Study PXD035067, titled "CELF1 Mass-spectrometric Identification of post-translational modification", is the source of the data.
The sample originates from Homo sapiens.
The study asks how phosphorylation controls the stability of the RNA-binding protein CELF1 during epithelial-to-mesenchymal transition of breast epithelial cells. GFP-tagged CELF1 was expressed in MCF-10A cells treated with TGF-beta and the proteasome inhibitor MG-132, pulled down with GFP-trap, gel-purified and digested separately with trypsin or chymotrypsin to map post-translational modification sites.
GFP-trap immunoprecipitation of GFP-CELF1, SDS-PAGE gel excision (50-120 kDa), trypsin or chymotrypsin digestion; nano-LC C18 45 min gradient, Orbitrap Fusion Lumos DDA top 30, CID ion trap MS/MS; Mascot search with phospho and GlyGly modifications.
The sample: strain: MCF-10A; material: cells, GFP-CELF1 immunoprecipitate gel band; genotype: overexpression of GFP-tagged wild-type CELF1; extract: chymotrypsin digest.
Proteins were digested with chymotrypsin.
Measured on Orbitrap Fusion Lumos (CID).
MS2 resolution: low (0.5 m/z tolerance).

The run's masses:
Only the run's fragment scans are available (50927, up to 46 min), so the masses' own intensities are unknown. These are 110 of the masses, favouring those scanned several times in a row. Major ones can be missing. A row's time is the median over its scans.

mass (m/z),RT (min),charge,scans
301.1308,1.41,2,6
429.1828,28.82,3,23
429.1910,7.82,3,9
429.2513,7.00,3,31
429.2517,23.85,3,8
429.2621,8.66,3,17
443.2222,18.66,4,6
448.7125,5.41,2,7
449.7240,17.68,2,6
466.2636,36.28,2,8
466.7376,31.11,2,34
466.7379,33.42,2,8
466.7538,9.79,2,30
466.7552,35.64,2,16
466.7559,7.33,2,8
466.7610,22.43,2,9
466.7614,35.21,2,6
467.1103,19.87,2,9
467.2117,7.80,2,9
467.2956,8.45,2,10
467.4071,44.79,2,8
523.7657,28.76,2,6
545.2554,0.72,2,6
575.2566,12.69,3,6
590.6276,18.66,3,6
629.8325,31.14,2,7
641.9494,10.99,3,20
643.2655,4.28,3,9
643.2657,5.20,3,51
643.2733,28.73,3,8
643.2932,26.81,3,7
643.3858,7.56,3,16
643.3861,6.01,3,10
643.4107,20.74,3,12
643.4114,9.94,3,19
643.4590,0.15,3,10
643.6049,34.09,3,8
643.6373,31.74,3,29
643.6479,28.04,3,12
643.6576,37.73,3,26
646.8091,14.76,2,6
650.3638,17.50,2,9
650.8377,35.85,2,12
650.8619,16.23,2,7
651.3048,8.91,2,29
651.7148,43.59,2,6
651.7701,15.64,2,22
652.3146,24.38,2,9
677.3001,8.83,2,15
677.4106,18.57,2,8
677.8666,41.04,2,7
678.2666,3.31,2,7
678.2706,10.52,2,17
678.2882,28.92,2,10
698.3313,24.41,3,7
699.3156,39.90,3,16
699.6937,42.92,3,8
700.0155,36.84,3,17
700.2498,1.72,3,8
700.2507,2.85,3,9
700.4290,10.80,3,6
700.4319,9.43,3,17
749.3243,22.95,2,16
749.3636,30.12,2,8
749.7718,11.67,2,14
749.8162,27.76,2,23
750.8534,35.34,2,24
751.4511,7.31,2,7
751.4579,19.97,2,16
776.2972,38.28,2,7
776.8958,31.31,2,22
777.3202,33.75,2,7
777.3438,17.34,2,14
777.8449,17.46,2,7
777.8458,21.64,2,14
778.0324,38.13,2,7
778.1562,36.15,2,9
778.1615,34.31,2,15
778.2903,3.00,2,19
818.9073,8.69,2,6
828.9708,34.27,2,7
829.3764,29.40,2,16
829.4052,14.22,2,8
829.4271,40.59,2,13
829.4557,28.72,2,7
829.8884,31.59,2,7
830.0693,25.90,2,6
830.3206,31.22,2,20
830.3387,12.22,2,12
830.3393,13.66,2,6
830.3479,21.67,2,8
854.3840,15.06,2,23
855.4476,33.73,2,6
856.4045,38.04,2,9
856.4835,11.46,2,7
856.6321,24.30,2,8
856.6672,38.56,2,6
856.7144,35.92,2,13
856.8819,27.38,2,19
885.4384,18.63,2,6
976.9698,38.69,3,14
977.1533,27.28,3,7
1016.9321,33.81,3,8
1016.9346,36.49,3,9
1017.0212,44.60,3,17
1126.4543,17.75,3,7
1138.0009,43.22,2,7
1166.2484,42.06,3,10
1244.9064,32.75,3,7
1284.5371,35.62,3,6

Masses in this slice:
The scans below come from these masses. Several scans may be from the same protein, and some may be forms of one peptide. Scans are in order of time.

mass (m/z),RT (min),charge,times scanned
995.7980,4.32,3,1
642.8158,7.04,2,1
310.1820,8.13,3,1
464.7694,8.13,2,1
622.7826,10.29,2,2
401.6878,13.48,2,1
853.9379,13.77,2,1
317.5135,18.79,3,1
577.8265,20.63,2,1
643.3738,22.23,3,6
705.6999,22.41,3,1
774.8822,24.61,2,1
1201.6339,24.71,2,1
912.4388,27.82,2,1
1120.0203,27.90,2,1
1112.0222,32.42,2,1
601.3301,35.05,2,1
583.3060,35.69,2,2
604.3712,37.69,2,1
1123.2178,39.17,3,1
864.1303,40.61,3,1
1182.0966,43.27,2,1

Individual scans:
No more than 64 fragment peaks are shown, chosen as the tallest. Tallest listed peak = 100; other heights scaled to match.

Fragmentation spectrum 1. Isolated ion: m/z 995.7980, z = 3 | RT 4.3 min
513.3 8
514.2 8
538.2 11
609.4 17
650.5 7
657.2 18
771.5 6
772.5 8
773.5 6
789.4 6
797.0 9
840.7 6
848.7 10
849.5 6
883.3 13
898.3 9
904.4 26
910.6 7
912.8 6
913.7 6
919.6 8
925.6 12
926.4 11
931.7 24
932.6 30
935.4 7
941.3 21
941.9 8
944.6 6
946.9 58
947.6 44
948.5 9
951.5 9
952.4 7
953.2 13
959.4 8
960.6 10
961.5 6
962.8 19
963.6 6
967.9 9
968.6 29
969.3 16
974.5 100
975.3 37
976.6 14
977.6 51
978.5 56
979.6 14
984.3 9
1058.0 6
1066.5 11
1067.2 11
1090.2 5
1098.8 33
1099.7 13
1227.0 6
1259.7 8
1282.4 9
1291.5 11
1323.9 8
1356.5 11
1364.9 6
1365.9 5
Peptide call: KKM(+15.99)ASEREGSGSSGTGEQKEDQKEEKQ via the M+1 peak
ID confidence: 0.90
Other possibilities: -
Protein: Stress-70 protein, mitochondrial (HSPA9, P38646)
Ion assignments:
513.3 8 n/a
514.2 8 n/a
538.2 11 n/a
609.4 17 n/a
650.5 7 n/a
657.2 18 n/a
771.5 6 y(6)-H2O
772.5 8 y(6)-NH3
773.5 6 n/a
789.4 6 y(6)
797.0 9 n/a
840.7 6 n/a
848.7 10 b(17)++
849.5 6 n/a
883.3 13 n/a
898.3 9 n/a
904.4 26 y(7) or y(16)++
910.6 7 n/a
912.8 6 b(18)++
913.7 6 n/a
919.6 8 n/a
925.6 12 n/a
926.4 11 n/a
931.7 24 n/a
932.6 30 n/a
935.4 7 n/a
941.3 21 n/a
941.9 8 n/a
944.6 6 n/a
946.9 58 b(26)+++
947.6 44 n/a
948.5 9 n/a
951.5 9 n/a
952.4 7 n/a
953.2 13 y(26)+++
959.4 8 b(8)-NH3
960.6 10 n/a
961.5 6 n/a
962.8 19 n/a
963.6 6 n/a
967.9 9 n/a
968.6 29 n/a
969.3 16 n/a
974.5 100 n/a
975.3 37 n/a
976.6 14 n/a
977.6 51 n/a
978.5 56 n/a
979.6 14 n/a
984.3 9 n/a
1058.0 6 n/a
1066.5 11 n/a
1067.2 11 n/a
1090.2 5 n/a
1098.8 33 b(21)++
1099.7 13 n/a
1227.0 6 n/a
1259.7 8 n/a
1282.4 9 n/a
1291.5 11 y(24)++ or b(24)++
1323.9 8 n/a
1356.5 11 n/a
1364.9 6 y(25)++
1365.9 5 n/a

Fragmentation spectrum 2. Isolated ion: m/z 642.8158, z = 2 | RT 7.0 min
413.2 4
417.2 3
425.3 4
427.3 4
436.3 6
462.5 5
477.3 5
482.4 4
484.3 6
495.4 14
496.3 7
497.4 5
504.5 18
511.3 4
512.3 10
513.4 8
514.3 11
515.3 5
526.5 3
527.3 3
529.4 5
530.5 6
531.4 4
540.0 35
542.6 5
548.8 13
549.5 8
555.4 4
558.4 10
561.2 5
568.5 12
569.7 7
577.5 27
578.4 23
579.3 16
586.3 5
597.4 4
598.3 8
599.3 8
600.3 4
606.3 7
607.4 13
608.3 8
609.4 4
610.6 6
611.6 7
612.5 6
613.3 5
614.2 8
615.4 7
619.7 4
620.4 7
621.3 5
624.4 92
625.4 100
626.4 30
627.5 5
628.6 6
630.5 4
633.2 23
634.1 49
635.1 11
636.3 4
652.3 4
Peptide call: RAAHSEGNTTAGL
ID confidence: 0.98
Other possibilities: -
Protein: T-complex protein 1 subunit beta (CCT2, P78371)
Ion assignments:
413.2 4 n/a
417.2 3 n/a
425.3 4 n/a
427.3 4 n/a
436.3 6 b(4)
462.5 5 n/a
477.3 5 n/a
482.4 4 n/a
484.3 6 n/a
495.4 14 n/a
496.3 7 n/a
497.4 5 n/a
504.5 18 n/a
511.3 4 n/a
512.3 10 n/a
513.4 8 n/a
514.3 11 n/a
515.3 5 n/a
526.5 3 n/a
527.3 3 n/a
529.4 5 n/a
530.5 6 n/a
531.4 4 n/a
540.0 35 n/a
542.6 5 n/a
548.8 13 n/a
549.5 8 n/a
555.4 4 n/a
558.4 10 n/a
561.2 5 n/a
568.5 12 n/a
569.7 7 n/a
577.5 27 n/a
578.4 23 n/a
579.3 16 n/a
586.3 5 n/a
597.4 4 n/a
598.3 8 n/a
599.3 8 n/a
600.3 4 n/a
606.3 7 n/a
607.4 13 n/a
608.3 8 n/a
609.4 4 n/a
610.6 6 n/a
611.6 7 n/a
612.5 6 n/a
613.3 5 n/a
614.2 8 n/a
615.4 7 n/a
619.7 4 n/a
620.4 7 n/a
621.3 5 n/a
624.4 92 n/a
625.4 100 n/a
626.4 30 n/a
627.5 5 n/a
628.6 6 n/a
630.5 4 n/a
633.2 23 y(7)
634.1 49 precursor-H2O++
635.1 11 n/a
636.3 4 n/a
652.3 4 b(6)

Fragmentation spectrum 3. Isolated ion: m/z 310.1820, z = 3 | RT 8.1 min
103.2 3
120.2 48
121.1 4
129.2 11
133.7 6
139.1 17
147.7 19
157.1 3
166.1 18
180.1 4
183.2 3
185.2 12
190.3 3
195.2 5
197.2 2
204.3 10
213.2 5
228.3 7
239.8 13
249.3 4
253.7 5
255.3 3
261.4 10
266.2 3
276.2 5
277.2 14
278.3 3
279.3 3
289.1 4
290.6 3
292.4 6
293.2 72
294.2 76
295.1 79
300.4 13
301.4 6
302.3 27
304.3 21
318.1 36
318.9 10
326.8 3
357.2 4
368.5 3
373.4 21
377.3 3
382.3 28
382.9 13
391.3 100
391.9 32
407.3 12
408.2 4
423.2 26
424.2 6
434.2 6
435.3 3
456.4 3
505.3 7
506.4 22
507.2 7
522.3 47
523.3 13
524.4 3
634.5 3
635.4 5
Peptide call: RHIVKEF
ID confidence: 0.99
Other possibilities: -
Protein: Stress-70 protein, mitochondrial (HSPA9, P38646)
Ion assignments:
103.2 3 n/a
120.2 48 imm. F
121.1 4 n/a
129.2 11 n/a
133.7 6 n/a
139.1 17 n/a
147.7 19 b(2)++
157.1 3 n/a
166.1 18 y(1)
180.1 4 n/a
183.2 3 n/a
185.2 12 n/a
190.3 3 n/a
195.2 5 n/a
197.2 2 n/a
204.3 10 b(3)++
213.2 5 n/a
228.3 7 n/a
239.8 13 n/a
249.3 4 n/a
253.7 5 n/a
255.3 3 n/a
261.4 10 n/a
266.2 3 a(2)
276.2 5 b(2)-H2O
277.2 14 y(2)-H2O or b(2)-NH3
278.3 3 n/a
279.3 3 n/a
289.1 4 n/a
290.6 3 n/a
292.4 6 n/a
293.2 72 n/a
294.2 76 b(2)
295.1 79 y(2)
300.4 13 n/a
301.4 6 n/a
302.3 27 n/a
304.3 21 precursor-H2O+++
318.1 36 y(5)++ or b(5)++
318.9 10 n/a
326.8 3 n/a
357.2 4 n/a
368.5 3 n/a
373.4 21 b(6)-H2O++
377.3 3 n/a
382.3 28 b(6)++
382.9 13 n/a
391.3 100 n/a
391.9 32 n/a
407.3 12 b(3)
408.2 4 b(3) isotope
423.2 26 y(3)
424.2 6 y(3) isotope
434.2 6 n/a
435.3 3 n/a
456.4 3 n/a
505.3 7 n/a
506.4 22 b(4)
507.2 7 b(4) isotope
522.3 47 y(4)
523.3 13 y(4) isotope
524.4 3 n/a
634.5 3 b(5)
635.4 5 y(5)

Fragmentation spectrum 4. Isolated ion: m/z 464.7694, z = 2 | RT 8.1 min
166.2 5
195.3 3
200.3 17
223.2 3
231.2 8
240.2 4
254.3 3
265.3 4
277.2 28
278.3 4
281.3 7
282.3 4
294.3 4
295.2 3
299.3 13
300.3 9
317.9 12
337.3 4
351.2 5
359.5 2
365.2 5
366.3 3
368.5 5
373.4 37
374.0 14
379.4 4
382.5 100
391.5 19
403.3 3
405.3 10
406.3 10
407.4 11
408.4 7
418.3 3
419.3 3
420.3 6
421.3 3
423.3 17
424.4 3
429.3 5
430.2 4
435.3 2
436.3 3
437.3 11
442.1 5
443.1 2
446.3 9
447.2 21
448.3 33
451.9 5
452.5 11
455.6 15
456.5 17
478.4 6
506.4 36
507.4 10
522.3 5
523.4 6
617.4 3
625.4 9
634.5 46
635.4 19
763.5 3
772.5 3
The same neutral mass as scan 3, at another charge and at about the same time. Recurring here: scan 3's b(3), b(4), b(5), b(6)++, y(1), y(3), y(4) and y(5).
Peptide call: RHIVKEF
ID confidence: 0.99
Other possibilities: -
Protein: Stress-70 protein, mitochondrial (HSPA9, P38646)
Ion assignments:
166.2 5 y(1)
195.3 3 n/a
200.3 17 n/a
223.2 3 n/a
231.2 8 n/a
240.2 4 n/a
254.3 3 n/a
265.3 4 n/a
277.2 28 b(2)-NH3 or y(2)-H2O
278.3 4 n/a
281.3 7 n/a
282.3 4 n/a
294.3 4 b(2)
295.2 3 n/a
299.3 13 n/a
300.3 9 n/a
317.9 12 b(5)++
337.3 4 n/a
351.2 5 n/a
359.5 2 n/a
365.2 5 n/a
366.3 3 n/a
368.5 5 n/a
373.4 37 n/a
374.0 14 n/a
379.4 4 a(3)
382.5 100 b(6)++
391.5 19 n/a
403.3 3 n/a
405.3 10 y(3)-H2O
406.3 10 y(3)-NH3
407.4 11 b(3)
408.4 7 n/a
418.3 3 n/a
419.3 3 n/a
420.3 6 n/a
421.3 3 n/a
423.3 17 y(3)
424.4 3 y(3) isotope
429.3 5 n/a
430.2 4 n/a
435.3 2 n/a
436.3 3 n/a
437.3 11 n/a
442.1 5 n/a
443.1 2 n/a
446.3 9 n/a
447.2 21 n/a
448.3 33 n/a
451.9 5 n/a
452.5 11 n/a
455.6 15 n/a
456.5 17 n/a
478.4 6 a(4)
506.4 36 b(4)
507.4 10 b(4) isotope
522.3 5 y(4)
523.4 6 n/a
617.4 3 n/a
625.4 9 n/a
634.5 46 b(5)
635.4 19 y(5)
763.5 3 b(6)
772.5 3 y(6)

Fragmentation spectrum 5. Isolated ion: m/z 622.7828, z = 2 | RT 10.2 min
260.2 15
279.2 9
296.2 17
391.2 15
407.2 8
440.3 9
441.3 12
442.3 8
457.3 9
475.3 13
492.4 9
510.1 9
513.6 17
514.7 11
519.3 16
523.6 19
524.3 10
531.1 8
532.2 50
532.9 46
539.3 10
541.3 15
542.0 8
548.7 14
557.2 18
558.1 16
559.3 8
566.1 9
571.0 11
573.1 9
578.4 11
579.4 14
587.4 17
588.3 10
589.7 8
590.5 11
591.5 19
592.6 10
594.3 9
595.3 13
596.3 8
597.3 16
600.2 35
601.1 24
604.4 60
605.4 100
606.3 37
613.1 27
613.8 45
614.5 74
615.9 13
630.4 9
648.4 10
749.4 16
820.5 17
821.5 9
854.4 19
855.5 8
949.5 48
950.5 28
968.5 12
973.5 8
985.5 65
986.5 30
Peptide call: MKMKETAENY
ID confidence: 0.99
Other possibilities: -
Protein: Stress-70 protein, mitochondrial (HSPA9, P38646)
Ion assignments:
260.2 15 b(2)
279.2 9 y(2)-NH3
296.2 17 y(2)
391.2 15 b(3)
407.2 8 y(3)-H2O
440.3 9 n/a
441.3 12 n/a
442.3 8 n/a
457.3 9 n/a
475.3 13 n/a
492.4 9 n/a
510.1 9 n/a
513.6 17 n/a
514.7 11 n/a
519.3 16 b(4)
523.6 19 n/a
524.3 10 n/a
531.1 8 n/a
532.2 50 b(9)++
532.9 46 n/a
539.3 10 n/a
541.3 15 n/a
542.0 8 n/a
548.7 14 n/a
557.2 18 n/a
558.1 16 n/a
559.3 8 n/a
566.1 9 n/a
571.0 11 n/a
573.1 9 n/a
578.4 11 n/a
579.4 14 n/a
587.4 17 n/a
588.3 10 n/a
589.7 8 n/a
590.5 11 n/a
591.5 19 n/a
592.6 10 n/a
594.3 9 n/a
595.3 13 n/a
596.3 8 n/a
597.3 16 y(5)
600.2 35 n/a
601.1 24 n/a
604.4 60 n/a
605.4 100 n/a
606.3 37 n/a
613.1 27 n/a
613.8 45 precursor-H2O++
614.5 74 n/a
615.9 13 n/a
630.4 9 b(5)-H2O
648.4 10 b(5)
749.4 16 b(6)
820.5 17 b(7)
821.5 9 b(7) isotope
854.4 19 y(7)
855.5 8 y(7) isotope
949.5 48 b(8)
950.5 28 b(8) isotope
968.5 12 y(8)-NH3
973.5 8 n/a
985.5 65 y(8)
986.5 30 y(8) isotope

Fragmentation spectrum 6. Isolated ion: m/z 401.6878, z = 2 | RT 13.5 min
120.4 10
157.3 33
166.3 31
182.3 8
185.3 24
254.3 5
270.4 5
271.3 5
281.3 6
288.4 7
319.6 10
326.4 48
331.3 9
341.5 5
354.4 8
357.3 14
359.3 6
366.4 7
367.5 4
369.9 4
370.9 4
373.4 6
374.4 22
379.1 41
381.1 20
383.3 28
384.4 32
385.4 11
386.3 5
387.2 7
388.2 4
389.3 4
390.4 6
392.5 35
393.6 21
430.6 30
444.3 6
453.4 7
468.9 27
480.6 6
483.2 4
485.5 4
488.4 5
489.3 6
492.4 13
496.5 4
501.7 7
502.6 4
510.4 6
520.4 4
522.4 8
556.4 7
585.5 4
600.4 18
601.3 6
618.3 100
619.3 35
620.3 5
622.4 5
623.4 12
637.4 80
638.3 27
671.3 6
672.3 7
Peptide call: AIEHADF
ID confidence: 0.99
Other possibilities: -
Protein: T-complex protein 1 subunit beta (CCT2, P78371)
Ion assignments:
120.4 10 imm. F
157.3 33 a(2)
166.3 31 y(1)
182.3 8 n/a
185.3 24 b(2)
254.3 5 n/a
270.4 5 n/a
271.3 5 n/a
281.3 6 y(2)
288.4 7 n/a
319.6 10 n/a
326.4 48 n/a
331.3 9 n/a
341.5 5 n/a
354.4 8 n/a
357.3 14 y(6)-H2O++
359.3 6 n/a
366.4 7 n/a
367.5 4 n/a
369.9 4 n/a
370.9 4 n/a
373.4 6 n/a
374.4 22 n/a
379.1 41 n/a
381.1 20 n/a
383.3 28 n/a
384.4 32 n/a
385.4 11 n/a
386.3 5 n/a
387.2 7 n/a
388.2 4 n/a
389.3 4 n/a
390.4 6 n/a
392.5 35 precursor-H2O++
393.6 21 n/a
430.6 30 n/a
444.3 6 n/a
453.4 7 n/a
468.9 27 n/a
480.6 6 n/a
483.2 4 n/a
485.5 4 n/a
488.4 5 n/a
489.3 6 y(4)
492.4 13 n/a
496.5 4 n/a
501.7 7 n/a
502.6 4 n/a
510.4 6 n/a
520.4 4 n/a
522.4 8 b(5)
556.4 7 n/a
585.5 4 n/a
600.4 18 y(5)-H2O
601.3 6 y(5)-H2O isotope
618.3 100 y(5)
619.3 35 y(5) isotope
620.3 5 n/a
622.4 5 n/a
623.4 12 n/a
637.4 80 b(6)
638.3 27 b(6) isotope
671.3 6 n/a
672.3 7 n/a

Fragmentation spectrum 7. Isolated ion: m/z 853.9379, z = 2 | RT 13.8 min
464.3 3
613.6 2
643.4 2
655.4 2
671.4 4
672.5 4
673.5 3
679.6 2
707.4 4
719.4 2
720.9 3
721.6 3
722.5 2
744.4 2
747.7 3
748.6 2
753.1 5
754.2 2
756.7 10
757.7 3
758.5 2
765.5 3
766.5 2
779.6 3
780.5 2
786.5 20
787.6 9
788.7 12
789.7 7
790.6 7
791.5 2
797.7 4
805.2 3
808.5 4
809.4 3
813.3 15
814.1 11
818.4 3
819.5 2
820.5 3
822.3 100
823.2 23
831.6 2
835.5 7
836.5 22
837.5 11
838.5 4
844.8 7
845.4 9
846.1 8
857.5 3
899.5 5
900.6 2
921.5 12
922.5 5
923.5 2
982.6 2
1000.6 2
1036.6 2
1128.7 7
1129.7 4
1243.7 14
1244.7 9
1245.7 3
Peptide call: KRETGVDLTKDNM(+15.99)AL
ID confidence: 0.99
Other possibilities: -
Protein: Stress-70 protein, mitochondrial (HSPA9, P38646)
Ion assignments:
464.3 3 y(4)
613.6 2 n/a
643.4 2 a(6)
655.4 2 n/a
671.4 4 b(6)
672.5 4 n/a
673.5 3 n/a
679.6 2 n/a
707.4 4 y(6)
719.4 2 n/a
720.9 3 n/a
721.6 3 n/a
722.5 2 n/a
744.4 2 n/a
747.7 3 n/a
748.6 2 n/a
753.1 5 n/a
754.2 2 n/a
756.7 10 n/a
757.7 3 n/a
758.5 2 n/a
765.5 3 n/a
766.5 2 n/a
779.6 3 n/a
780.5 2 n/a
786.5 20 b(7)
787.6 9 b(7) isotope
788.7 12 b(14)++
789.7 7 n/a
790.6 7 n/a
791.5 2 n/a
797.7 4 n/a
805.2 3 n/a
808.5 4 y(7)
809.4 3 y(7) isotope
813.3 15 n/a
814.1 11 n/a
818.4 3 n/a
819.5 2 n/a
820.5 3 n/a
822.3 100 n/a
823.2 23 n/a
831.6 2 n/a
835.5 7 n/a
836.5 22 n/a
837.5 11 n/a
838.5 4 n/a
844.8 7 n/a
845.4 9 n/a
846.1 8 n/a
857.5 3 n/a
899.5 5 b(8)
900.6 2 b(8) isotope
921.5 12 y(8)
922.5 5 y(8) isotope
923.5 2 n/a
982.6 2 b(9)-H2O
1000.6 2 b(9)
1036.6 2 y(9)
1128.7 7 b(10)
1129.7 4 b(10) isotope
1243.7 14 b(11)
1244.7 9 b(11) isotope
1245.7 3 n/a

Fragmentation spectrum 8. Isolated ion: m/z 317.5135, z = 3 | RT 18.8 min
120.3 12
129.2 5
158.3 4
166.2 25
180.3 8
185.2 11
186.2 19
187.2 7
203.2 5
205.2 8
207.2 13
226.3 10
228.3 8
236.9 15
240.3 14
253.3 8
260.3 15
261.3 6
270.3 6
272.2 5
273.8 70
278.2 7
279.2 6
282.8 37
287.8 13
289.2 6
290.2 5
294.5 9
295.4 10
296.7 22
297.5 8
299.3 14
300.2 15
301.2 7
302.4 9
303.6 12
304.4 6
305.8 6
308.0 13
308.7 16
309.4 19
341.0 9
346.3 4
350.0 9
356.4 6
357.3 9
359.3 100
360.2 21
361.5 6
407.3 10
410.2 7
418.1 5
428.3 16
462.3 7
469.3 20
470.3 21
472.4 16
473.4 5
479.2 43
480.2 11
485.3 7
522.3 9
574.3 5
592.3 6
Peptide call: DHPELVKL
ID confidence: 0.99
Other possibilities: -
Protein: T-complex protein 1 subunit beta (CCT2, P78371)
Ion assignments:
120.3 12 n/a
129.2 5 n/a
158.3 4 n/a
166.2 25 n/a
180.3 8 n/a
185.2 11 n/a
186.2 19 n/a
187.2 7 n/a
203.2 5 n/a
205.2 8 n/a
207.2 13 n/a
226.3 10 n/a
228.3 8 n/a
236.9 15 y(4)++
240.3 14 b(4)++
253.3 8 n/a
260.3 15 y(2)
261.3 6 n/a
270.3 6 n/a
272.2 5 n/a
273.8 70 n/a
278.2 7 n/a
279.2 6 n/a
282.8 37 n/a
287.8 13 n/a
289.2 6 n/a
290.2 5 n/a
294.5 9 n/a
295.4 10 n/a
296.7 22 b(5)++
297.5 8 n/a
299.3 14 n/a
300.2 15 n/a
301.2 7 n/a
302.4 9 n/a
303.6 12 n/a
304.4 6 n/a
305.8 6 n/a
308.0 13 n/a
308.7 16 n/a
309.4 19 n/a
341.0 9 n/a
346.3 4 b(6)++
350.0 9 y(6)++ or b(3)
356.4 6 n/a
357.3 9 n/a
359.3 100 y(3)
360.2 21 y(3) isotope
361.5 6 n/a
407.3 10 n/a
410.2 7 n/a
418.1 5 n/a
428.3 16 n/a
462.3 7 n/a
469.3 20 n/a
470.3 21 n/a
472.4 16 y(4)
473.4 5 y(4) isotope
479.2 43 b(4)
480.2 11 b(4) isotope
485.3 7 n/a
522.3 9 n/a
574.3 5 n/a
592.3 6 b(5)

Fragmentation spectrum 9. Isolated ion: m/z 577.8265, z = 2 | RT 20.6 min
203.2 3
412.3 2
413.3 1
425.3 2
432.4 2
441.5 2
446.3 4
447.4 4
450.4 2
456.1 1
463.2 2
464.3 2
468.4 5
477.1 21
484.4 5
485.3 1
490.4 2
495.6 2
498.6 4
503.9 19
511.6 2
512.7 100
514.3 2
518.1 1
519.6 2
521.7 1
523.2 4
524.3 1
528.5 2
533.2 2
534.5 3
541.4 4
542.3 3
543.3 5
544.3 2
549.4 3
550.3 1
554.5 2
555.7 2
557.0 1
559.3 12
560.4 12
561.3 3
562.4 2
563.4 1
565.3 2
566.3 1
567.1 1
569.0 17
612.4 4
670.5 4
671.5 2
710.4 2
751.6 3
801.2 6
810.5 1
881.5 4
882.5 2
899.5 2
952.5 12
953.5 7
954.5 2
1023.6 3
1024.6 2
Peptide call: RVINEPTAAAL
ID confidence: 0.99
Other possibilities: -
Protein: Stress-70 protein, mitochondrial (HSPA9, P38646)
Ion assignments:
203.2 3 y(2)
412.3 2 n/a
413.3 1 n/a
425.3 2 n/a
432.4 2 n/a
441.5 2 n/a
446.3 4 y(5)
447.4 4 n/a
450.4 2 n/a
456.1 1 n/a
463.2 2 n/a
464.3 2 n/a
468.4 5 n/a
477.1 21 b(9)++
484.4 5 n/a
485.3 1 n/a
490.4 2 n/a
495.6 2 n/a
498.6 4 n/a
503.9 19 n/a
511.6 2 n/a
512.7 100 b(10)++
514.3 2 n/a
518.1 1 n/a
519.6 2 n/a
521.7 1 n/a
523.2 4 n/a
524.3 1 n/a
528.5 2 n/a
533.2 2 n/a
534.5 3 n/a
541.4 4 n/a
542.3 3 n/a
543.3 5 y(6)
544.3 2 y(6) isotope
549.4 3 n/a
550.3 1 n/a
554.5 2 n/a
555.7 2 n/a
557.0 1 n/a
559.3 12 n/a
560.4 12 n/a
561.3 3 n/a
562.4 2 n/a
563.4 1 n/a
565.3 2 n/a
566.3 1 n/a
567.1 1 n/a
569.0 17 precursor-H2O++
612.4 4 b(5)
670.5 4 n/a
671.5 2 n/a
710.4 2 n/a
751.6 3 n/a
801.2 6 n/a
810.5 1 n/a
881.5 4 n/a
882.5 2 n/a
899.5 2 n/a
952.5 12 b(9)
953.5 7 b(9) isotope
954.5 2 n/a
1023.6 3 b(10)
1024.6 2 b(10) isotope

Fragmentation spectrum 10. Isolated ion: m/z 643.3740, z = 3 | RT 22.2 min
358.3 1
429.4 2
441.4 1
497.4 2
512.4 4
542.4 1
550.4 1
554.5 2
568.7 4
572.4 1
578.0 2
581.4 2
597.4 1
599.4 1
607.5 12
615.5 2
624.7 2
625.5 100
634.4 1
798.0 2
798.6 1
Peptide call: unknown

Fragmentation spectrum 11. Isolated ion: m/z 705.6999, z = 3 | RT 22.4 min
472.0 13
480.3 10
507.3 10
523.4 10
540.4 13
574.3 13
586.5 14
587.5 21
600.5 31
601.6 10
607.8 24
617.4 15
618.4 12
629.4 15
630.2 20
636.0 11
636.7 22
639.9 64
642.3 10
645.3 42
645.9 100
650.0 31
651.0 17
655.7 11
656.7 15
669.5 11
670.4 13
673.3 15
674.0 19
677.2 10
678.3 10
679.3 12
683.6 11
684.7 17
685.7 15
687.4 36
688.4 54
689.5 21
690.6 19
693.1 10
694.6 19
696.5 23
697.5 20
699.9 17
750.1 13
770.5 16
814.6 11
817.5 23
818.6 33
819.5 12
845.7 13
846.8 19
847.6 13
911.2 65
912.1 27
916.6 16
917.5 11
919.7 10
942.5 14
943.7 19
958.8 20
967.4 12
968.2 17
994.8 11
Peptide call: KIVRASN(+0.98)GDAWVEAHGKLY
ID confidence: 0.95
Other possibilities: -
Protein: Stress-70 protein, mitochondrial (HSPA9, P38646)
Ion assignments:
472.0 13 b(9)++
480.3 10 y(4)
507.3 10 b(10)++
523.4 10 n/a
540.4 13 n/a
574.3 13 n/a
586.5 14 n/a
587.5 21 y(10)++
600.5 31 b(11)++
601.6 10 n/a
607.8 24 n/a
617.4 15 y(5)
618.4 12 n/a
629.4 15 n/a
630.2 20 n/a
636.0 11 n/a
636.7 22 n/a
639.9 64 n/a
642.3 10 n/a
645.3 42 y(11)++ or b(18)+++
645.9 100 n/a
650.0 31 b(12)++
651.0 17 n/a
655.7 11 n/a
656.7 15 n/a
669.5 11 n/a
670.4 13 n/a
673.3 15 y(12)++
674.0 19 n/a
677.2 10 n/a
678.3 10 n/a
679.3 12 n/a
683.6 11 n/a
684.7 17 n/a
685.7 15 n/a
687.4 36 n/a
688.4 54 y(6)
689.5 21 y(6) isotope
690.6 19 n/a
693.1 10 n/a
694.6 19 n/a
696.5 23 n/a
697.5 20 n/a
699.9 17 precursor-H2O+++
750.1 13 b(14)++
770.5 16 b(7)
814.6 11 n/a
817.5 23 y(7)
818.6 33 b(15)++
819.5 12 n/a
845.7 13 n/a
846.8 19 n/a
847.6 13 n/a
911.2 65 b(17)++
912.1 27 n/a
916.6 16 y(8)
917.5 11 y(8) isotope
919.7 10 n/a
942.5 14 b(9)
943.7 19 n/a
958.8 20 n/a
967.4 12 n/a
968.2 17 n/a
994.8 11 n/a

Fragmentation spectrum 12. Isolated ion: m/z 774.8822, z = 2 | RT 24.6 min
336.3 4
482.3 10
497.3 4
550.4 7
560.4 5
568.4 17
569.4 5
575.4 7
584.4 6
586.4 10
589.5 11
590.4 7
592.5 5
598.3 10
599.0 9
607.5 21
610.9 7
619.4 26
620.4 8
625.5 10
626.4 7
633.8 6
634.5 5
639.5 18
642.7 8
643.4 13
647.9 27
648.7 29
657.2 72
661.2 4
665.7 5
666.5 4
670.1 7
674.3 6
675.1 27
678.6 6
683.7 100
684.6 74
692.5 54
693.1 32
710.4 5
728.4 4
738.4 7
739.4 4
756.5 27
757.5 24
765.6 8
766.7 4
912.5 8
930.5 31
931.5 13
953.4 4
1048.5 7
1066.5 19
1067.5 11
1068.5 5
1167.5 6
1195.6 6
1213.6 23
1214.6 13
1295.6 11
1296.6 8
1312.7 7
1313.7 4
Peptide call: ENAEGARTTPSVVAF
ID confidence: 0.99
Other possibilities: -
Protein: Stress-70 protein, mitochondrial (HSPA9, P38646)
Ion assignments:
336.3 4 y(3)
482.3 10 n/a
497.3 4 n/a
550.4 7 n/a
560.4 5 n/a
568.4 17 n/a
569.4 5 n/a
575.4 7 n/a
584.4 6 n/a
586.4 10 n/a
589.5 11 n/a
590.4 7 n/a
592.5 5 n/a
598.3 10 n/a
599.0 9 n/a
607.5 21 b(12)++
610.9 7 n/a
619.4 26 y(6)
620.4 8 y(6) isotope
625.5 10 n/a
626.4 7 n/a
633.8 6 n/a
634.5 5 n/a
639.5 18 n/a
642.7 8 n/a
643.4 13 n/a
647.9 27 n/a
648.7 29 n/a
657.2 72 b(13)++
661.2 4 n/a
665.7 5 n/a
666.5 4 n/a
670.1 7 n/a
674.3 6 n/a
675.1 27 n/a
678.6 6 n/a
683.7 100 n/a
684.6 74 n/a
692.5 54 b(14)++
693.1 32 n/a
710.4 5 n/a
728.4 4 b(7)
738.4 7 n/a
739.4 4 n/a
756.5 27 n/a
757.5 24 n/a
765.6 8 n/a
766.7 4 n/a
912.5 8 b(9)-H2O
930.5 31 b(9)
931.5 13 b(9) isotope
953.4 4 n/a
1048.5 7 y(10)
1066.5 19 n/a
1067.5 11 n/a
1068.5 5 n/a
1167.5 6 n/a
1195.6 6 b(12)-H2O
1213.6 23 b(12)
1214.6 13 b(12) isotope
1295.6 11 b(13)-NH3
1296.6 8 b(13)-NH3 isotope
1312.7 7 b(13)
1313.7 4 b(13) isotope

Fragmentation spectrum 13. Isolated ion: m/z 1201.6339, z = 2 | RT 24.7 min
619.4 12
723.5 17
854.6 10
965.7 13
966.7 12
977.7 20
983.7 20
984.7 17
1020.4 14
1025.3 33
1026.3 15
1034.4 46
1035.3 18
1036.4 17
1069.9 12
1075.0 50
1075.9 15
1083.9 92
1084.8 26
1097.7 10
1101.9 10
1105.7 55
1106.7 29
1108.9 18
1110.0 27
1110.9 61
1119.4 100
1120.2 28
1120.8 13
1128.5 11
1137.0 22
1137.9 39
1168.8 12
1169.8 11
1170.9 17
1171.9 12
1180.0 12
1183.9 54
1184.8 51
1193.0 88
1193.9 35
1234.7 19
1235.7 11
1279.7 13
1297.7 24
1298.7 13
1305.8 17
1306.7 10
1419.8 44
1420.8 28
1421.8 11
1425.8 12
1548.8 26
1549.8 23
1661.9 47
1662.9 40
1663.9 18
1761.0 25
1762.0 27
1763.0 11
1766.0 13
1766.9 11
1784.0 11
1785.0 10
Relative to scan 12, this peptide measures about 853.50 Da heavier. The peaks in common include that scan's y(6). Shifted by that mass, divided by the ion's charge: scan 12's b(9) to 1784.0 (b(17) here), b(12)++ to 1034.4 (b(20)++ here), b(13)++ to 1083.9 (b(21)++ here), b(14)++ to 1119.4 (b(22)++ here).
Peptide call: EGKQAKVLENAEGARTTPSVVAF
ID confidence: 0.99
Other possibilities: -
Protein: Stress-70 protein, mitochondrial (HSPA9, P38646)
Ion assignments:
619.4 12 y(6)
723.5 17 b(7)-H2O
854.6 10 b(8)
965.7 13 b(9)-H2O
966.7 12 n/a
977.7 20 y(9)
983.7 20 b(9)
984.7 17 n/a
1020.4 14 n/a
1025.3 33 n/a
1026.3 15 n/a
1034.4 46 b(20)++
1035.3 18 n/a
1036.4 17 n/a
1069.9 12 n/a
1075.0 50 n/a
1075.9 15 n/a
1083.9 92 b(21)++
1084.8 26 n/a
1097.7 10 b(10)
1101.9 10 n/a
1105.7 55 y(11)
1106.7 29 y(11) isotope
1108.9 18 y(21)++
1110.0 27 n/a
1110.9 61 n/a
1119.4 100 b(22)++
1120.2 28 n/a
1120.8 13 n/a
1128.5 11 n/a
1137.0 22 n/a
1137.9 39 n/a
1168.8 12 b(11)
1169.8 11 n/a
1170.9 17 n/a
1171.9 12 n/a
1180.0 12 n/a
1183.9 54 n/a
1184.8 51 n/a
1193.0 88 precursor-H2O++
1193.9 35 n/a
1234.7 19 y(12)
1235.7 11 y(12) isotope
1279.7 13 b(12)-H2O
1297.7 24 b(12)
1298.7 13 b(12) isotope
1305.8 17 y(13)
1306.7 10 y(13) isotope
1419.8 44 y(14)
1420.8 28 y(14) isotope
1421.8 11 n/a
1425.8 12 b(14)
1548.8 26 y(15)
1549.8 23 y(15) isotope
1661.9 47 y(16)
1662.9 40 y(16) isotope
1663.9 18 n/a
1761.0 25 y(17)
1762.0 27 y(17) isotope
1763.0 11 n/a
1766.0 13 b(17)-H2O
1766.9 11 n/a
1784.0 11 b(17)
1785.0 10 b(17) isotope

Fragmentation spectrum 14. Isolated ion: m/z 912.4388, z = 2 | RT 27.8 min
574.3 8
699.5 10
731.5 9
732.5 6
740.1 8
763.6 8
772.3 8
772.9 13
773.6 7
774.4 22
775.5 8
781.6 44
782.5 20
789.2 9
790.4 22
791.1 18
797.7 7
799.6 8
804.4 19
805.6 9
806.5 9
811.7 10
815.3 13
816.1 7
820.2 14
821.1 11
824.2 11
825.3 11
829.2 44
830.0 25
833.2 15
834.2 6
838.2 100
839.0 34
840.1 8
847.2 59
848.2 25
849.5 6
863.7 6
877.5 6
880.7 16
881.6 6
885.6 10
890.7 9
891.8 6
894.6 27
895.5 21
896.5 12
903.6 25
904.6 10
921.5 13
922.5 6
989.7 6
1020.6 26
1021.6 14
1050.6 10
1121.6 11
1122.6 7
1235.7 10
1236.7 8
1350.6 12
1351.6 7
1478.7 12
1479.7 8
Peptide call: SSGRDASLM(+15.99)VTNDGATIL
ID confidence: 0.99
Other possibilities: -
Protein: T-complex protein 1 subunit beta (CCT2, P78371)
Ion assignments:
574.3 8 b(6)
699.5 10 n/a
731.5 9 n/a
732.5 6 n/a
740.1 8 n/a
763.6 8 n/a
772.3 8 n/a
772.9 13 n/a
773.6 7 n/a
774.4 22 b(8)
775.5 8 b(8) isotope
781.6 44 b(16)-H2O++
782.5 20 n/a
789.2 9 n/a
790.4 22 b(16)++
791.1 18 n/a
797.7 7 n/a
799.6 8 n/a
804.4 19 y(8)
805.6 9 n/a
806.5 9 n/a
811.7 10 n/a
815.3 13 n/a
816.1 7 n/a
820.2 14 n/a
821.1 11 n/a
824.2 11 n/a
825.3 11 n/a
829.2 44 n/a
830.0 25 n/a
833.2 15 n/a
834.2 6 n/a
838.2 100 b(17)-H2O++
839.0 34 n/a
840.1 8 n/a
847.2 59 b(17)++
848.2 25 n/a
849.5 6 n/a
863.7 6 n/a
877.5 6 n/a
880.7 16 n/a
881.6 6 n/a
885.6 10 n/a
890.7 9 n/a
891.8 6 n/a
894.6 27 n/a
895.5 21 n/a
896.5 12 n/a
903.6 25 n/a
904.6 10 n/a
921.5 13 b(9)
922.5 6 b(9) isotope
989.7 6 n/a
1020.6 26 b(10)
1021.6 14 b(10) isotope
1050.6 10 y(10)
1121.6 11 b(11)
1122.6 7 b(11) isotope
1235.7 10 b(12)
1236.7 8 b(12) isotope
1350.6 12 b(13)
1351.6 7 b(13) isotope
1478.7 12 b(15)
1479.7 8 b(15) isotope

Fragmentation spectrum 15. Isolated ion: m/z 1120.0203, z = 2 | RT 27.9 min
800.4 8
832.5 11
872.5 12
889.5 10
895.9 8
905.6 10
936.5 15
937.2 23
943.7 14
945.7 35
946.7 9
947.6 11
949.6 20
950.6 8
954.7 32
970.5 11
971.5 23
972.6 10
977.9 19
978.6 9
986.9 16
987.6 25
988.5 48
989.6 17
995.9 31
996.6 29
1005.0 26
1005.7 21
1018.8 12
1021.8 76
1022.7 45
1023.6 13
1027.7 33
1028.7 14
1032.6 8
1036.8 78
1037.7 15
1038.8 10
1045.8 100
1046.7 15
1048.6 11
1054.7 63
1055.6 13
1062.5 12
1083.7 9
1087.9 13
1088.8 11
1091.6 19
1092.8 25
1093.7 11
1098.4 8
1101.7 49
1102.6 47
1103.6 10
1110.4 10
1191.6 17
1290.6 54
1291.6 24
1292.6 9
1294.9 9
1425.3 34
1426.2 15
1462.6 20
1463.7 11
Peptide call: VDM(+15.99)SRVQDDEVGDGTTSVTVL
ID confidence: 0.99
Other possibilities: -
Protein: T-complex protein 1 subunit beta (CCT2, P78371)
Ion assignments:
800.4 8 n/a
832.5 11 b(7)
872.5 12 n/a
889.5 10 n/a
895.9 8 n/a
905.6 10 n/a
936.5 15 n/a
937.2 23 n/a
943.7 14 n/a
945.7 35 n/a
946.7 9 n/a
947.6 11 b(8)
949.6 20 y(10)
950.6 8 y(10) isotope
954.7 32 b(18)++
970.5 11 n/a
971.5 23 n/a
972.6 10 n/a
977.9 19 n/a
978.6 9 n/a
986.9 16 n/a
987.6 25 n/a
988.5 48 n/a
989.6 17 n/a
995.9 31 n/a
996.6 29 n/a
1005.0 26 n/a
1005.7 21 n/a
1018.8 12 n/a
1021.8 76 n/a
1022.7 45 n/a
1023.6 13 n/a
1027.7 33 n/a
1028.7 14 n/a
1032.6 8 n/a
1036.8 78 n/a
1037.7 15 n/a
1038.8 10 n/a
1045.8 100 n/a
1046.7 15 n/a
1048.6 11 y(11)
1054.7 63 b(20)++
1055.6 13 n/a
1062.5 12 b(9)
1083.7 9 n/a
1087.9 13 n/a
1088.8 11 n/a
1091.6 19 n/a
1092.8 25 n/a
1093.7 11 n/a
1098.4 8 n/a
1101.7 49 n/a
1102.6 47 n/a
1103.6 10 n/a
1110.4 10 n/a
1191.6 17 b(10)
1290.6 54 b(11)
1291.6 24 b(11) isotope
1292.6 9 n/a
1294.9 9 n/a
1425.3 34 n/a
1426.2 15 n/a
1462.6 20 b(13)
1463.7 11 b(13) isotope

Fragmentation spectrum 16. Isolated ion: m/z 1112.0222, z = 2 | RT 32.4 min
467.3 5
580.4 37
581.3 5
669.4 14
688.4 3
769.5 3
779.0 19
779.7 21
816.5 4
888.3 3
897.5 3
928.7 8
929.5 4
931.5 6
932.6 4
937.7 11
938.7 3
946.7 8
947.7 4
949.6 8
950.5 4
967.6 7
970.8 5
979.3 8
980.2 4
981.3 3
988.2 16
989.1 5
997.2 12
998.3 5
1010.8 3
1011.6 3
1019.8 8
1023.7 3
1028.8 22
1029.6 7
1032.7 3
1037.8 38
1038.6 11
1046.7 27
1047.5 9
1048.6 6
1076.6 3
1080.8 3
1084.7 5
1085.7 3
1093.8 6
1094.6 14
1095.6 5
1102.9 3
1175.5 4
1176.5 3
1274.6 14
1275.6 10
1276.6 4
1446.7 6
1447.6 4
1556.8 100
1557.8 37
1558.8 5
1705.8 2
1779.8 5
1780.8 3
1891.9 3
Against scan 15, the neutral mass is about 16.00 Da lighter. Shared peaks include scan 15's y(10). Moved by the same mass: that scan's b(7) to 816.5, b(10) to 1175.5, b(11) to 1274.6, b(13) to 1446.7.
Peptide call: VDMSRVQDDEVGDGTTSVTVL
ID confidence: 0.99
Other possibilities: -
Protein: T-complex protein 1 subunit beta (CCT2, P78371)
Ion assignments:
467.3 5 n/a
580.4 37 n/a
581.3 5 n/a
669.4 14 n/a
688.4 3 b(6)
769.5 3 n/a
779.0 19 n/a
779.7 21 n/a
816.5 4 b(7)
888.3 3 n/a
897.5 3 n/a
928.7 8 n/a
929.5 4 n/a
931.5 6 n/a
932.6 4 n/a
937.7 11 b(18)-H2O++
938.7 3 n/a
946.7 8 n/a
947.7 4 n/a
949.6 8 y(10)
950.5 4 y(10) isotope
967.6 7 n/a
970.8 5 n/a
979.3 8 n/a
980.2 4 n/a
981.3 3 n/a
988.2 16 b(19)-H2O++
989.1 5 n/a
997.2 12 b(19)++
998.3 5 n/a
1010.8 3 n/a
1011.6 3 n/a
1019.8 8 n/a
1023.7 3 n/a
1028.8 22 n/a
1029.6 7 n/a
1032.7 3 n/a
1037.8 38 b(20)-H2O++
1038.6 11 n/a
1046.7 27 b(9) or b(20)++
1047.5 9 n/a
1048.6 6 n/a
1076.6 3 n/a
1080.8 3 n/a
1084.7 5 n/a
1085.7 3 n/a
1093.8 6 n/a
1094.6 14 n/a
1095.6 5 n/a
1102.9 3 n/a
1175.5 4 b(10)
1176.5 3 b(10) isotope
1274.6 14 b(11)
1275.6 10 b(11) isotope
1276.6 4 n/a
1446.7 6 b(13)
1447.6 4 b(13) isotope
1556.8 100 n/a
1557.8 37 n/a
1558.8 5 n/a
1705.8 2 b(16)
1779.8 5 n/a
1780.8 3 n/a
1891.9 3 b(18)

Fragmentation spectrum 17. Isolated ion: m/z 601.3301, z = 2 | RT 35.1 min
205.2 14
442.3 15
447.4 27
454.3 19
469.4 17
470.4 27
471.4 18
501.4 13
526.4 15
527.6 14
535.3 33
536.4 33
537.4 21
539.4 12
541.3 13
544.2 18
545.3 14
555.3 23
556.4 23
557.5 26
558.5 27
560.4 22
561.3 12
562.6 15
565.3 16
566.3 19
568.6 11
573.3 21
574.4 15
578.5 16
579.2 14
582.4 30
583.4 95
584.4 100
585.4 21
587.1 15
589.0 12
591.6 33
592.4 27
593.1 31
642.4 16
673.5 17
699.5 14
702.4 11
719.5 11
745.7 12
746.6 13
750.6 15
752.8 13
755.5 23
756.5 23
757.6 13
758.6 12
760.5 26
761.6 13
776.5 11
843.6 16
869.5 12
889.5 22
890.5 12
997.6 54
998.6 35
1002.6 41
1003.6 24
Peptide call: AQLESLINKW
ID confidence: 0.99
Other possibilities: -
Protein: Nuclear pore glycoprotein p62 (NUP62, P37198)
Ion assignments:
205.2 14 y(1)
442.3 15 b(4)
447.4 27 y(3)
454.3 19 n/a
469.4 17 n/a
470.4 27 n/a
471.4 18 n/a
501.4 13 n/a
526.4 15 n/a
527.6 14 n/a
535.3 33 n/a
536.4 33 n/a
537.4 21 n/a
539.4 12 n/a
541.3 13 n/a
544.2 18 n/a
545.3 14 n/a
555.3 23 n/a
556.4 23 n/a
557.5 26 n/a
558.5 27 n/a
560.4 22 y(4)
561.3 12 n/a
562.6 15 n/a
565.3 16 n/a
566.3 19 n/a
568.6 11 n/a
573.3 21 n/a
574.4 15 n/a
578.5 16 n/a
579.2 14 n/a
582.4 30 n/a
583.4 95 n/a
584.4 100 n/a
585.4 21 n/a
587.1 15 n/a
589.0 12 n/a
591.6 33 n/a
592.4 27 n/a
593.1 31 n/a
642.4 16 b(6)
673.5 17 y(5)
699.5 14 n/a
702.4 11 n/a
719.5 11 n/a
745.7 12 n/a
746.6 13 n/a
750.6 15 n/a
752.8 13 n/a
755.5 23 b(7)
756.5 23 n/a
757.6 13 n/a
758.6 12 n/a
760.5 26 y(6)
761.6 13 y(6) isotope
776.5 11 n/a
843.6 16 n/a
869.5 12 b(8)
889.5 22 y(7)
890.5 12 y(7) isotope
997.6 54 b(9)
998.6 35 b(9) isotope
1002.6 41 y(8)
1003.6 24 y(8) isotope

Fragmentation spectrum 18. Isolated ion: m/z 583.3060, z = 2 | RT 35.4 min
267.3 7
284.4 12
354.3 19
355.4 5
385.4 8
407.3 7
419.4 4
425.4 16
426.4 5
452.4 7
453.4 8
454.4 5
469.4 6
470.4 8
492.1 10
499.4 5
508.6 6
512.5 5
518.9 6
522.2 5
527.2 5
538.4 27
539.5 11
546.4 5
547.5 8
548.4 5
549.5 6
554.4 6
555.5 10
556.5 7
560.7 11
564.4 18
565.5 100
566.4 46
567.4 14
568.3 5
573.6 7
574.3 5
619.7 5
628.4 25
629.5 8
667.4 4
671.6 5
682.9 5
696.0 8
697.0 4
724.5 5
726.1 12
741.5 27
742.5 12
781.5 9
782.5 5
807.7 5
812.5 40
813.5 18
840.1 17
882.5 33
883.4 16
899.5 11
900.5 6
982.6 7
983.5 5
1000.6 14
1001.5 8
Peptide call: ALVTGGEIASTF
ID confidence: 0.99
Other possibilities: -
Protein: T-complex protein 1 subunit beta (CCT2, P78371)
Ion assignments:
267.3 7 n/a
284.4 12 b(3)
354.3 19 y(3)
355.4 5 y(3) isotope
385.4 8 b(4)
407.3 7 y(4)-H2O
419.4 4 n/a
425.4 16 y(4)
426.4 5 y(4) isotope
452.4 7 n/a
453.4 8 n/a
454.4 5 n/a
469.4 6 n/a
470.4 8 n/a
492.1 10 n/a
499.4 5 b(6)
508.6 6 n/a
512.5 5 n/a
518.9 6 n/a
522.2 5 n/a
527.2 5 n/a
538.4 27 y(5)
539.5 11 y(5) isotope
546.4 5 n/a
547.5 8 n/a
548.4 5 n/a
549.5 6 n/a
554.4 6 n/a
555.5 10 n/a
556.5 7 n/a
560.7 11 n/a
564.4 18 n/a
565.5 100 n/a
566.4 46 n/a
567.4 14 n/a
568.3 5 n/a
573.6 7 n/a
574.3 5 n/a
619.7 5 n/a
628.4 25 b(7)
629.5 8 b(7) isotope
667.4 4 y(6)
671.6 5 n/a
682.9 5 n/a
696.0 8 n/a
697.0 4 n/a
724.5 5 y(7)
726.1 12 n/a
741.5 27 b(8)
742.5 12 b(8) isotope
781.5 9 y(8)
782.5 5 y(8) isotope
807.7 5 n/a
812.5 40 b(9)
813.5 18 b(9) isotope
840.1 17 n/a
882.5 33 y(9)
883.4 16 y(9) isotope
899.5 11 b(10)
900.5 6 b(10) isotope
982.6 7 b(11)-H2O
983.5 5 b(11)-H2O isotope
1000.6 14 b(11)
1001.5 8 b(11) isotope

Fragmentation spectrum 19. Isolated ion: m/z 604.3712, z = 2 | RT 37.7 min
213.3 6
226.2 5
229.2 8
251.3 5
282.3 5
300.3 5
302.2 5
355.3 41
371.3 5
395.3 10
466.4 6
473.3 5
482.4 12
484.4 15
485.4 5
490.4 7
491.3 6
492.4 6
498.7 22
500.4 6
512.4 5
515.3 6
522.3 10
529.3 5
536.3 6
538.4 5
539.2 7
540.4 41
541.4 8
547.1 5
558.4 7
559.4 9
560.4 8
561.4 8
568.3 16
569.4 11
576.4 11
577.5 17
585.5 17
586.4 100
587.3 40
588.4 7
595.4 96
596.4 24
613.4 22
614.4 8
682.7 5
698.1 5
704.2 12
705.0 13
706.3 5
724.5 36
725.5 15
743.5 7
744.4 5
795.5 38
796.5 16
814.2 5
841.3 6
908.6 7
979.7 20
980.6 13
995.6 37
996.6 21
Peptide call: VISLAEPRLPL
ID confidence: 0.99
Other possibilities: -
Protein: Aspartate--tRNA ligase, cytoplasmic (DARS1, P14868)
Ion assignments:
213.3 6 b(2)
226.2 5 n/a
229.2 8 y(2)
251.3 5 n/a
282.3 5 b(3)-H2O
300.3 5 b(3)
302.2 5 n/a
355.3 41 n/a
371.3 5 n/a
395.3 10 b(4)-H2O
466.4 6 b(5)-H2O
473.3 5 n/a
482.4 12 n/a
484.4 15 b(5)
485.4 5 b(5) isotope
490.4 7 n/a
491.3 6 n/a
492.4 6 n/a
498.7 22 n/a
500.4 6 n/a
512.4 5 n/a
515.3 6 n/a
522.3 10 n/a
529.3 5 n/a
536.3 6 n/a
538.4 5 n/a
539.2 7 n/a
540.4 41 n/a
541.4 8 n/a
547.1 5 n/a
558.4 7 n/a
559.4 9 n/a
560.4 8 n/a
561.4 8 n/a
568.3 16 n/a
569.4 11 n/a
576.4 11 n/a
577.5 17 y(5)-H2O
585.5 17 a(6)
586.4 100 n/a
587.3 40 n/a
588.4 7 n/a
595.4 96 n/a
596.4 24 n/a
613.4 22 b(6)
614.4 8 b(6) isotope
682.7 5 n/a
698.1 5 n/a
704.2 12 n/a
705.0 13 n/a
706.3 5 n/a
724.5 36 y(6)
725.5 15 y(6) isotope
743.5 7 n/a
744.4 5 n/a
795.5 38 y(7)
796.5 16 y(7) isotope
814.2 5 n/a
841.3 6 n/a
908.6 7 y(8)
979.7 20 b(9)
980.6 13 b(9) isotope
995.6 37 y(9)
996.6 21 y(9) isotope

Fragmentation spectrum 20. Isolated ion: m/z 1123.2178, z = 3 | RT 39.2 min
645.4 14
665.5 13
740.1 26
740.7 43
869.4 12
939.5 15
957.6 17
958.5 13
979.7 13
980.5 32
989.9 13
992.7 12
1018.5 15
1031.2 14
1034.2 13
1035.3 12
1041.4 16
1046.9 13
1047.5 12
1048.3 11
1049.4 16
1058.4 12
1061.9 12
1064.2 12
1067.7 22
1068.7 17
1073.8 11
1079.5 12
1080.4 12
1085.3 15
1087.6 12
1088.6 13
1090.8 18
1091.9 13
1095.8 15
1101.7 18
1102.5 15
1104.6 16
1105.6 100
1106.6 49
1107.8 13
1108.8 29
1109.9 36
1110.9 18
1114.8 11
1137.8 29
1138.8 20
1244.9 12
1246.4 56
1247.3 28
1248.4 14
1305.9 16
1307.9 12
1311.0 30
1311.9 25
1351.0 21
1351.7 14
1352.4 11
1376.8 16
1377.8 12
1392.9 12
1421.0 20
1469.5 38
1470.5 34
Peptide call: SIDNPGYEPEVVAVHPGGDTVAIGGVDGNVRLY via the M+1 peak
ID confidence: 0.30
Other possibilities: KYHPEM(+15.99)RFFHWFSKWRKLHRDQEY 0.20; something else 0.50
Protein: WD repeat-containing protein 1 (WDR1, O75083), if the peptide is right
Ion assignments (top candidate):
645.4 14 n/a
665.5 13 n/a
740.1 26 n/a
740.7 43 n/a
869.4 12 n/a
939.5 15 n/a
957.6 17 n/a
958.5 13 n/a
979.7 13 n/a
980.5 32 n/a
989.9 13 n/a
992.7 12 y(9)
1018.5 15 n/a
1031.2 14 n/a
1034.2 13 y(21)++
1035.3 12 n/a
1041.4 16 n/a
1046.9 13 n/a
1047.5 12 n/a
1048.3 11 n/a
1049.4 16 y(10)
1058.4 12 n/a
1061.9 12 n/a
1064.2 12 n/a
1067.7 22 b(21)++
1068.7 17 n/a
1073.8 11 n/a
1079.5 12 n/a
1080.4 12 n/a
1085.3 15 n/a
1087.6 12 n/a
1088.6 13 n/a
1090.8 18 n/a
1091.9 13 n/a
1095.8 15 n/a
1101.7 18 n/a
1102.5 15 n/a
1104.6 16 n/a
1105.6 100 n/a
1106.6 49 n/a
1107.8 13 n/a
1108.8 29 n/a
1109.9 36 n/a
1110.9 18 n/a
1114.8 11 n/a
1137.8 29 n/a
1138.8 20 n/a
1244.9 12 n/a
1246.4 56 y(25)++
1247.3 28 n/a
1248.4 14 n/a
1305.9 16 n/a
1307.9 12 n/a
1311.0 30 y(26)++
1311.9 25 n/a
1351.0 21 n/a
1351.7 14 n/a
1352.4 11 b(28)++
1376.8 16 n/a
1377.8 12 n/a
1392.9 12 n/a
1421.0 20 y(28)++
1469.5 38 y(29)++
1470.5 34 n/a

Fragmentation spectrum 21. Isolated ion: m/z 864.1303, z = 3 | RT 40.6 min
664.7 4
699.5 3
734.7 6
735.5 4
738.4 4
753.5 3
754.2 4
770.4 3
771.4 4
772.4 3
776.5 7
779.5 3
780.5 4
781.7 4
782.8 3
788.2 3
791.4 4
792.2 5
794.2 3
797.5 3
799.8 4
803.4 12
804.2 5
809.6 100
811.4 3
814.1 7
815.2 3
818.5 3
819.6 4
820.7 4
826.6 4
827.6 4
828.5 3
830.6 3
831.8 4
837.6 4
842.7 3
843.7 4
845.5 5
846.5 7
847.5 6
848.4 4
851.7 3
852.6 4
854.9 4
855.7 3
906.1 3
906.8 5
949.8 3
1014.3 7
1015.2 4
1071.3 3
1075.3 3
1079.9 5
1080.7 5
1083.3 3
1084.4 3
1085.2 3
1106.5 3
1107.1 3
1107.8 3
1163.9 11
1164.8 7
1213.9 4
Peptide call: INKGFVEIQTPKIISAASEGGANVF
ID confidence: 0.99
Other possibilities: -
Protein: Aspartate--tRNA ligase, cytoplasmic (DARS1, P14868)
Ion assignments:
664.7 4 n/a
699.5 3 n/a
734.7 6 n/a
735.5 4 n/a
738.4 4 n/a
753.5 3 n/a
754.2 4 n/a
770.4 3 n/a
771.4 4 n/a
772.4 3 n/a
776.5 7 n/a
779.5 3 n/a
780.5 4 n/a
781.7 4 n/a
782.8 3 n/a
788.2 3 n/a
791.4 4 n/a
792.2 5 n/a
794.2 3 n/a
797.5 3 n/a
799.8 4 n/a
803.4 12 b(24)-H2O+++
804.2 5 n/a
809.6 100 b(24)+++
811.4 3 n/a
814.1 7 n/a
815.2 3 n/a
818.5 3 n/a
819.6 4 n/a
820.7 4 n/a
826.6 4 n/a
827.6 4 n/a
828.5 3 n/a
830.6 3 n/a
831.8 4 n/a
837.6 4 n/a
842.7 3 n/a
843.7 4 n/a
845.5 5 n/a
846.5 7 n/a
847.5 6 n/a
848.4 4 n/a
851.7 3 n/a
852.6 4 n/a
854.9 4 n/a
855.7 3 n/a
906.1 3 n/a
906.8 5 n/a
949.8 3 n/a
1014.3 7 n/a
1015.2 4 n/a
1071.3 3 n/a
1075.3 3 n/a
1079.9 5 n/a
1080.7 5 n/a
1083.3 3 n/a
1084.4 3 n/a
1085.2 3 n/a
1106.5 3 n/a
1107.1 3 n/a
1107.8 3 n/a
1163.9 11 b(23)++
1164.8 7 n/a
1213.9 4 n/a

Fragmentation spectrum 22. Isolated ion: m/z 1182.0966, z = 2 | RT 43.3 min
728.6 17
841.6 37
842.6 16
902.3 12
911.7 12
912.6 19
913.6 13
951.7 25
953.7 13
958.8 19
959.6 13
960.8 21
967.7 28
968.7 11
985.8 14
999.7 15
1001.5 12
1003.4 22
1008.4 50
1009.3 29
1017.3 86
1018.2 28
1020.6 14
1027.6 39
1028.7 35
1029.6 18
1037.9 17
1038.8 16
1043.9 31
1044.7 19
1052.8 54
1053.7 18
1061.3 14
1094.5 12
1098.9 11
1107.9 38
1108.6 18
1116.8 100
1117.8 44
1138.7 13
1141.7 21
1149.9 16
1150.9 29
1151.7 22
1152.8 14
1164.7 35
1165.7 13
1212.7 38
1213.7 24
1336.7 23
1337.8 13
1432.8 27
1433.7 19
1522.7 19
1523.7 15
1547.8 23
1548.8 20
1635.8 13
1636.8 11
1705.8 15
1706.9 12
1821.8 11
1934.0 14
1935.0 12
Peptide call: RM(+15.99)LPTIIADNAGYDSADLVAQL
ID confidence: 0.99
Other possibilities: -
Protein: T-complex protein 1 subunit beta (CCT2, P78371)
Ion assignments:
728.6 17 b(6)
841.6 37 b(7)
842.6 16 b(7) isotope
902.3 12 n/a
911.7 12 n/a
912.6 19 b(8)
913.6 13 b(8) isotope
951.7 25 n/a
953.7 13 n/a
958.8 19 n/a
959.6 13 n/a
960.8 21 n/a
967.7 28 b(18)++
968.7 11 n/a
985.8 14 n/a
999.7 15 a(9)
1001.5 12 n/a
1003.4 22 n/a
1008.4 50 n/a
1009.3 29 n/a
1017.3 86 b(19)++
1018.2 28 n/a
1020.6 14 n/a
1027.6 39 b(9)
1028.7 35 n/a
1029.6 18 n/a
1037.9 17 n/a
1038.8 16 n/a
1043.9 31 n/a
1044.7 19 n/a
1052.8 54 b(20)++
1053.7 18 n/a
1061.3 14 n/a
1094.5 12 y(10)
1098.9 11 n/a
1107.9 38 n/a
1108.6 18 n/a
1116.8 100 b(21)++
1117.8 44 n/a
1138.7 13 n/a
1141.7 21 b(10)
1149.9 16 n/a
1150.9 29 n/a
1151.7 22 n/a
1152.8 14 n/a
1164.7 35 n/a
1165.7 13 n/a
1212.7 38 b(11)
1213.7 24 b(11) isotope
1336.7 23 y(13)
1337.8 13 y(13) isotope
1432.8 27 b(13)
1433.7 19 n/a
1522.7 19 y(15)
1523.7 15 y(15) isotope
1547.8 23 b(14)
1548.8 20 b(14) isotope
1635.8 13 y(16)
1636.8 11 y(16) isotope
1705.8 15 b(16)
1706.9 12 b(16) isotope
1821.8 11 n/a
1934.0 14 b(18)
1935.0 12 b(18) isotope

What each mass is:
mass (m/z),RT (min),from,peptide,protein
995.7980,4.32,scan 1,KKM(+15.99)ASEREGSGSSGTGEQKEDQKEEKQ via the M+1 peak,HSPA9
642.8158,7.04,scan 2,RAAHSEGNTTAGL,CCT2
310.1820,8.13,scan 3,RHIVKEF,HSPA9
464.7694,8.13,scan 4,RHIVKEF,HSPA9
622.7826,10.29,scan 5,MKMKETAENY,HSPA9
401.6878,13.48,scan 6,AIEHADF,CCT2
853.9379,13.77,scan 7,KRETGVDLTKDNM(+15.99)AL,HSPA9
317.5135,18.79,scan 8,DHPELVKL,CCT2
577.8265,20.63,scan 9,RVINEPTAAAL,HSPA9
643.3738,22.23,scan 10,unassigned,-
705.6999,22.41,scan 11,KIVRASN(+0.98)GDAWVEAHGKLY,HSPA9
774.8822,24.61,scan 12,ENAEGARTTPSVVAF,HSPA9
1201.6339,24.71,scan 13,EGKQAKVLENAEGARTTPSVVAF,HSPA9
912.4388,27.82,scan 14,SSGRDASLM(+15.99)VTNDGATIL,CCT2
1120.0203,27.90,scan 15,VDM(+15.99)SRVQDDEVGDGTTSVTVL,CCT2
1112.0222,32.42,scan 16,VDMSRVQDDEVGDGTTSVTVL,CCT2
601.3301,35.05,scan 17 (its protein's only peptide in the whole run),AQLESLINKW,NUP62 (rests on one peptide)
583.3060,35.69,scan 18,ALVTGGEIASTF,CCT2
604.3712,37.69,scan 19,VISLAEPRLPL,DARS1
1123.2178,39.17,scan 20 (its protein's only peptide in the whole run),SIDNPGYEPEVVAVHPGGDTVAIGGVDGNVRLY via the M+1 peak (only a guess),"WDR1, if the peptide is right (rests on one peptide)"
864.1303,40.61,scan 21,INKGFVEIQTPKIISAASEGGANVF,DARS1
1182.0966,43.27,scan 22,RM(+15.99)LPTIIADNAGYDSADLVAQL,CCT2

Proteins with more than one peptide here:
- Scans 1, 3, 4, 5, 7, 9, 11, 12 and 13: 8 peptides of Stress-70 protein, mitochondrial (HSPA9, P38646). These scans cover residues 71-93, 143-161, 172-181, 218-228, 284-305 and 653-679 of its 679 residues.
- Scans 2, 6, 8, 14, 15, 16, 18 and 22: 7 peptides of T-complex protein 1 subunit beta (CCT2, P78371). These scans cover residues 54-71, 85-105, 311-317, 324-343 and 444-478 of its 535 residues.
- Scans 19 and 21: 2 peptides of Aspartate--tRNA ligase, cytoplasmic (DARS1, P14868). These scans cover residues 144-154 and 211-235 of its 501 residues.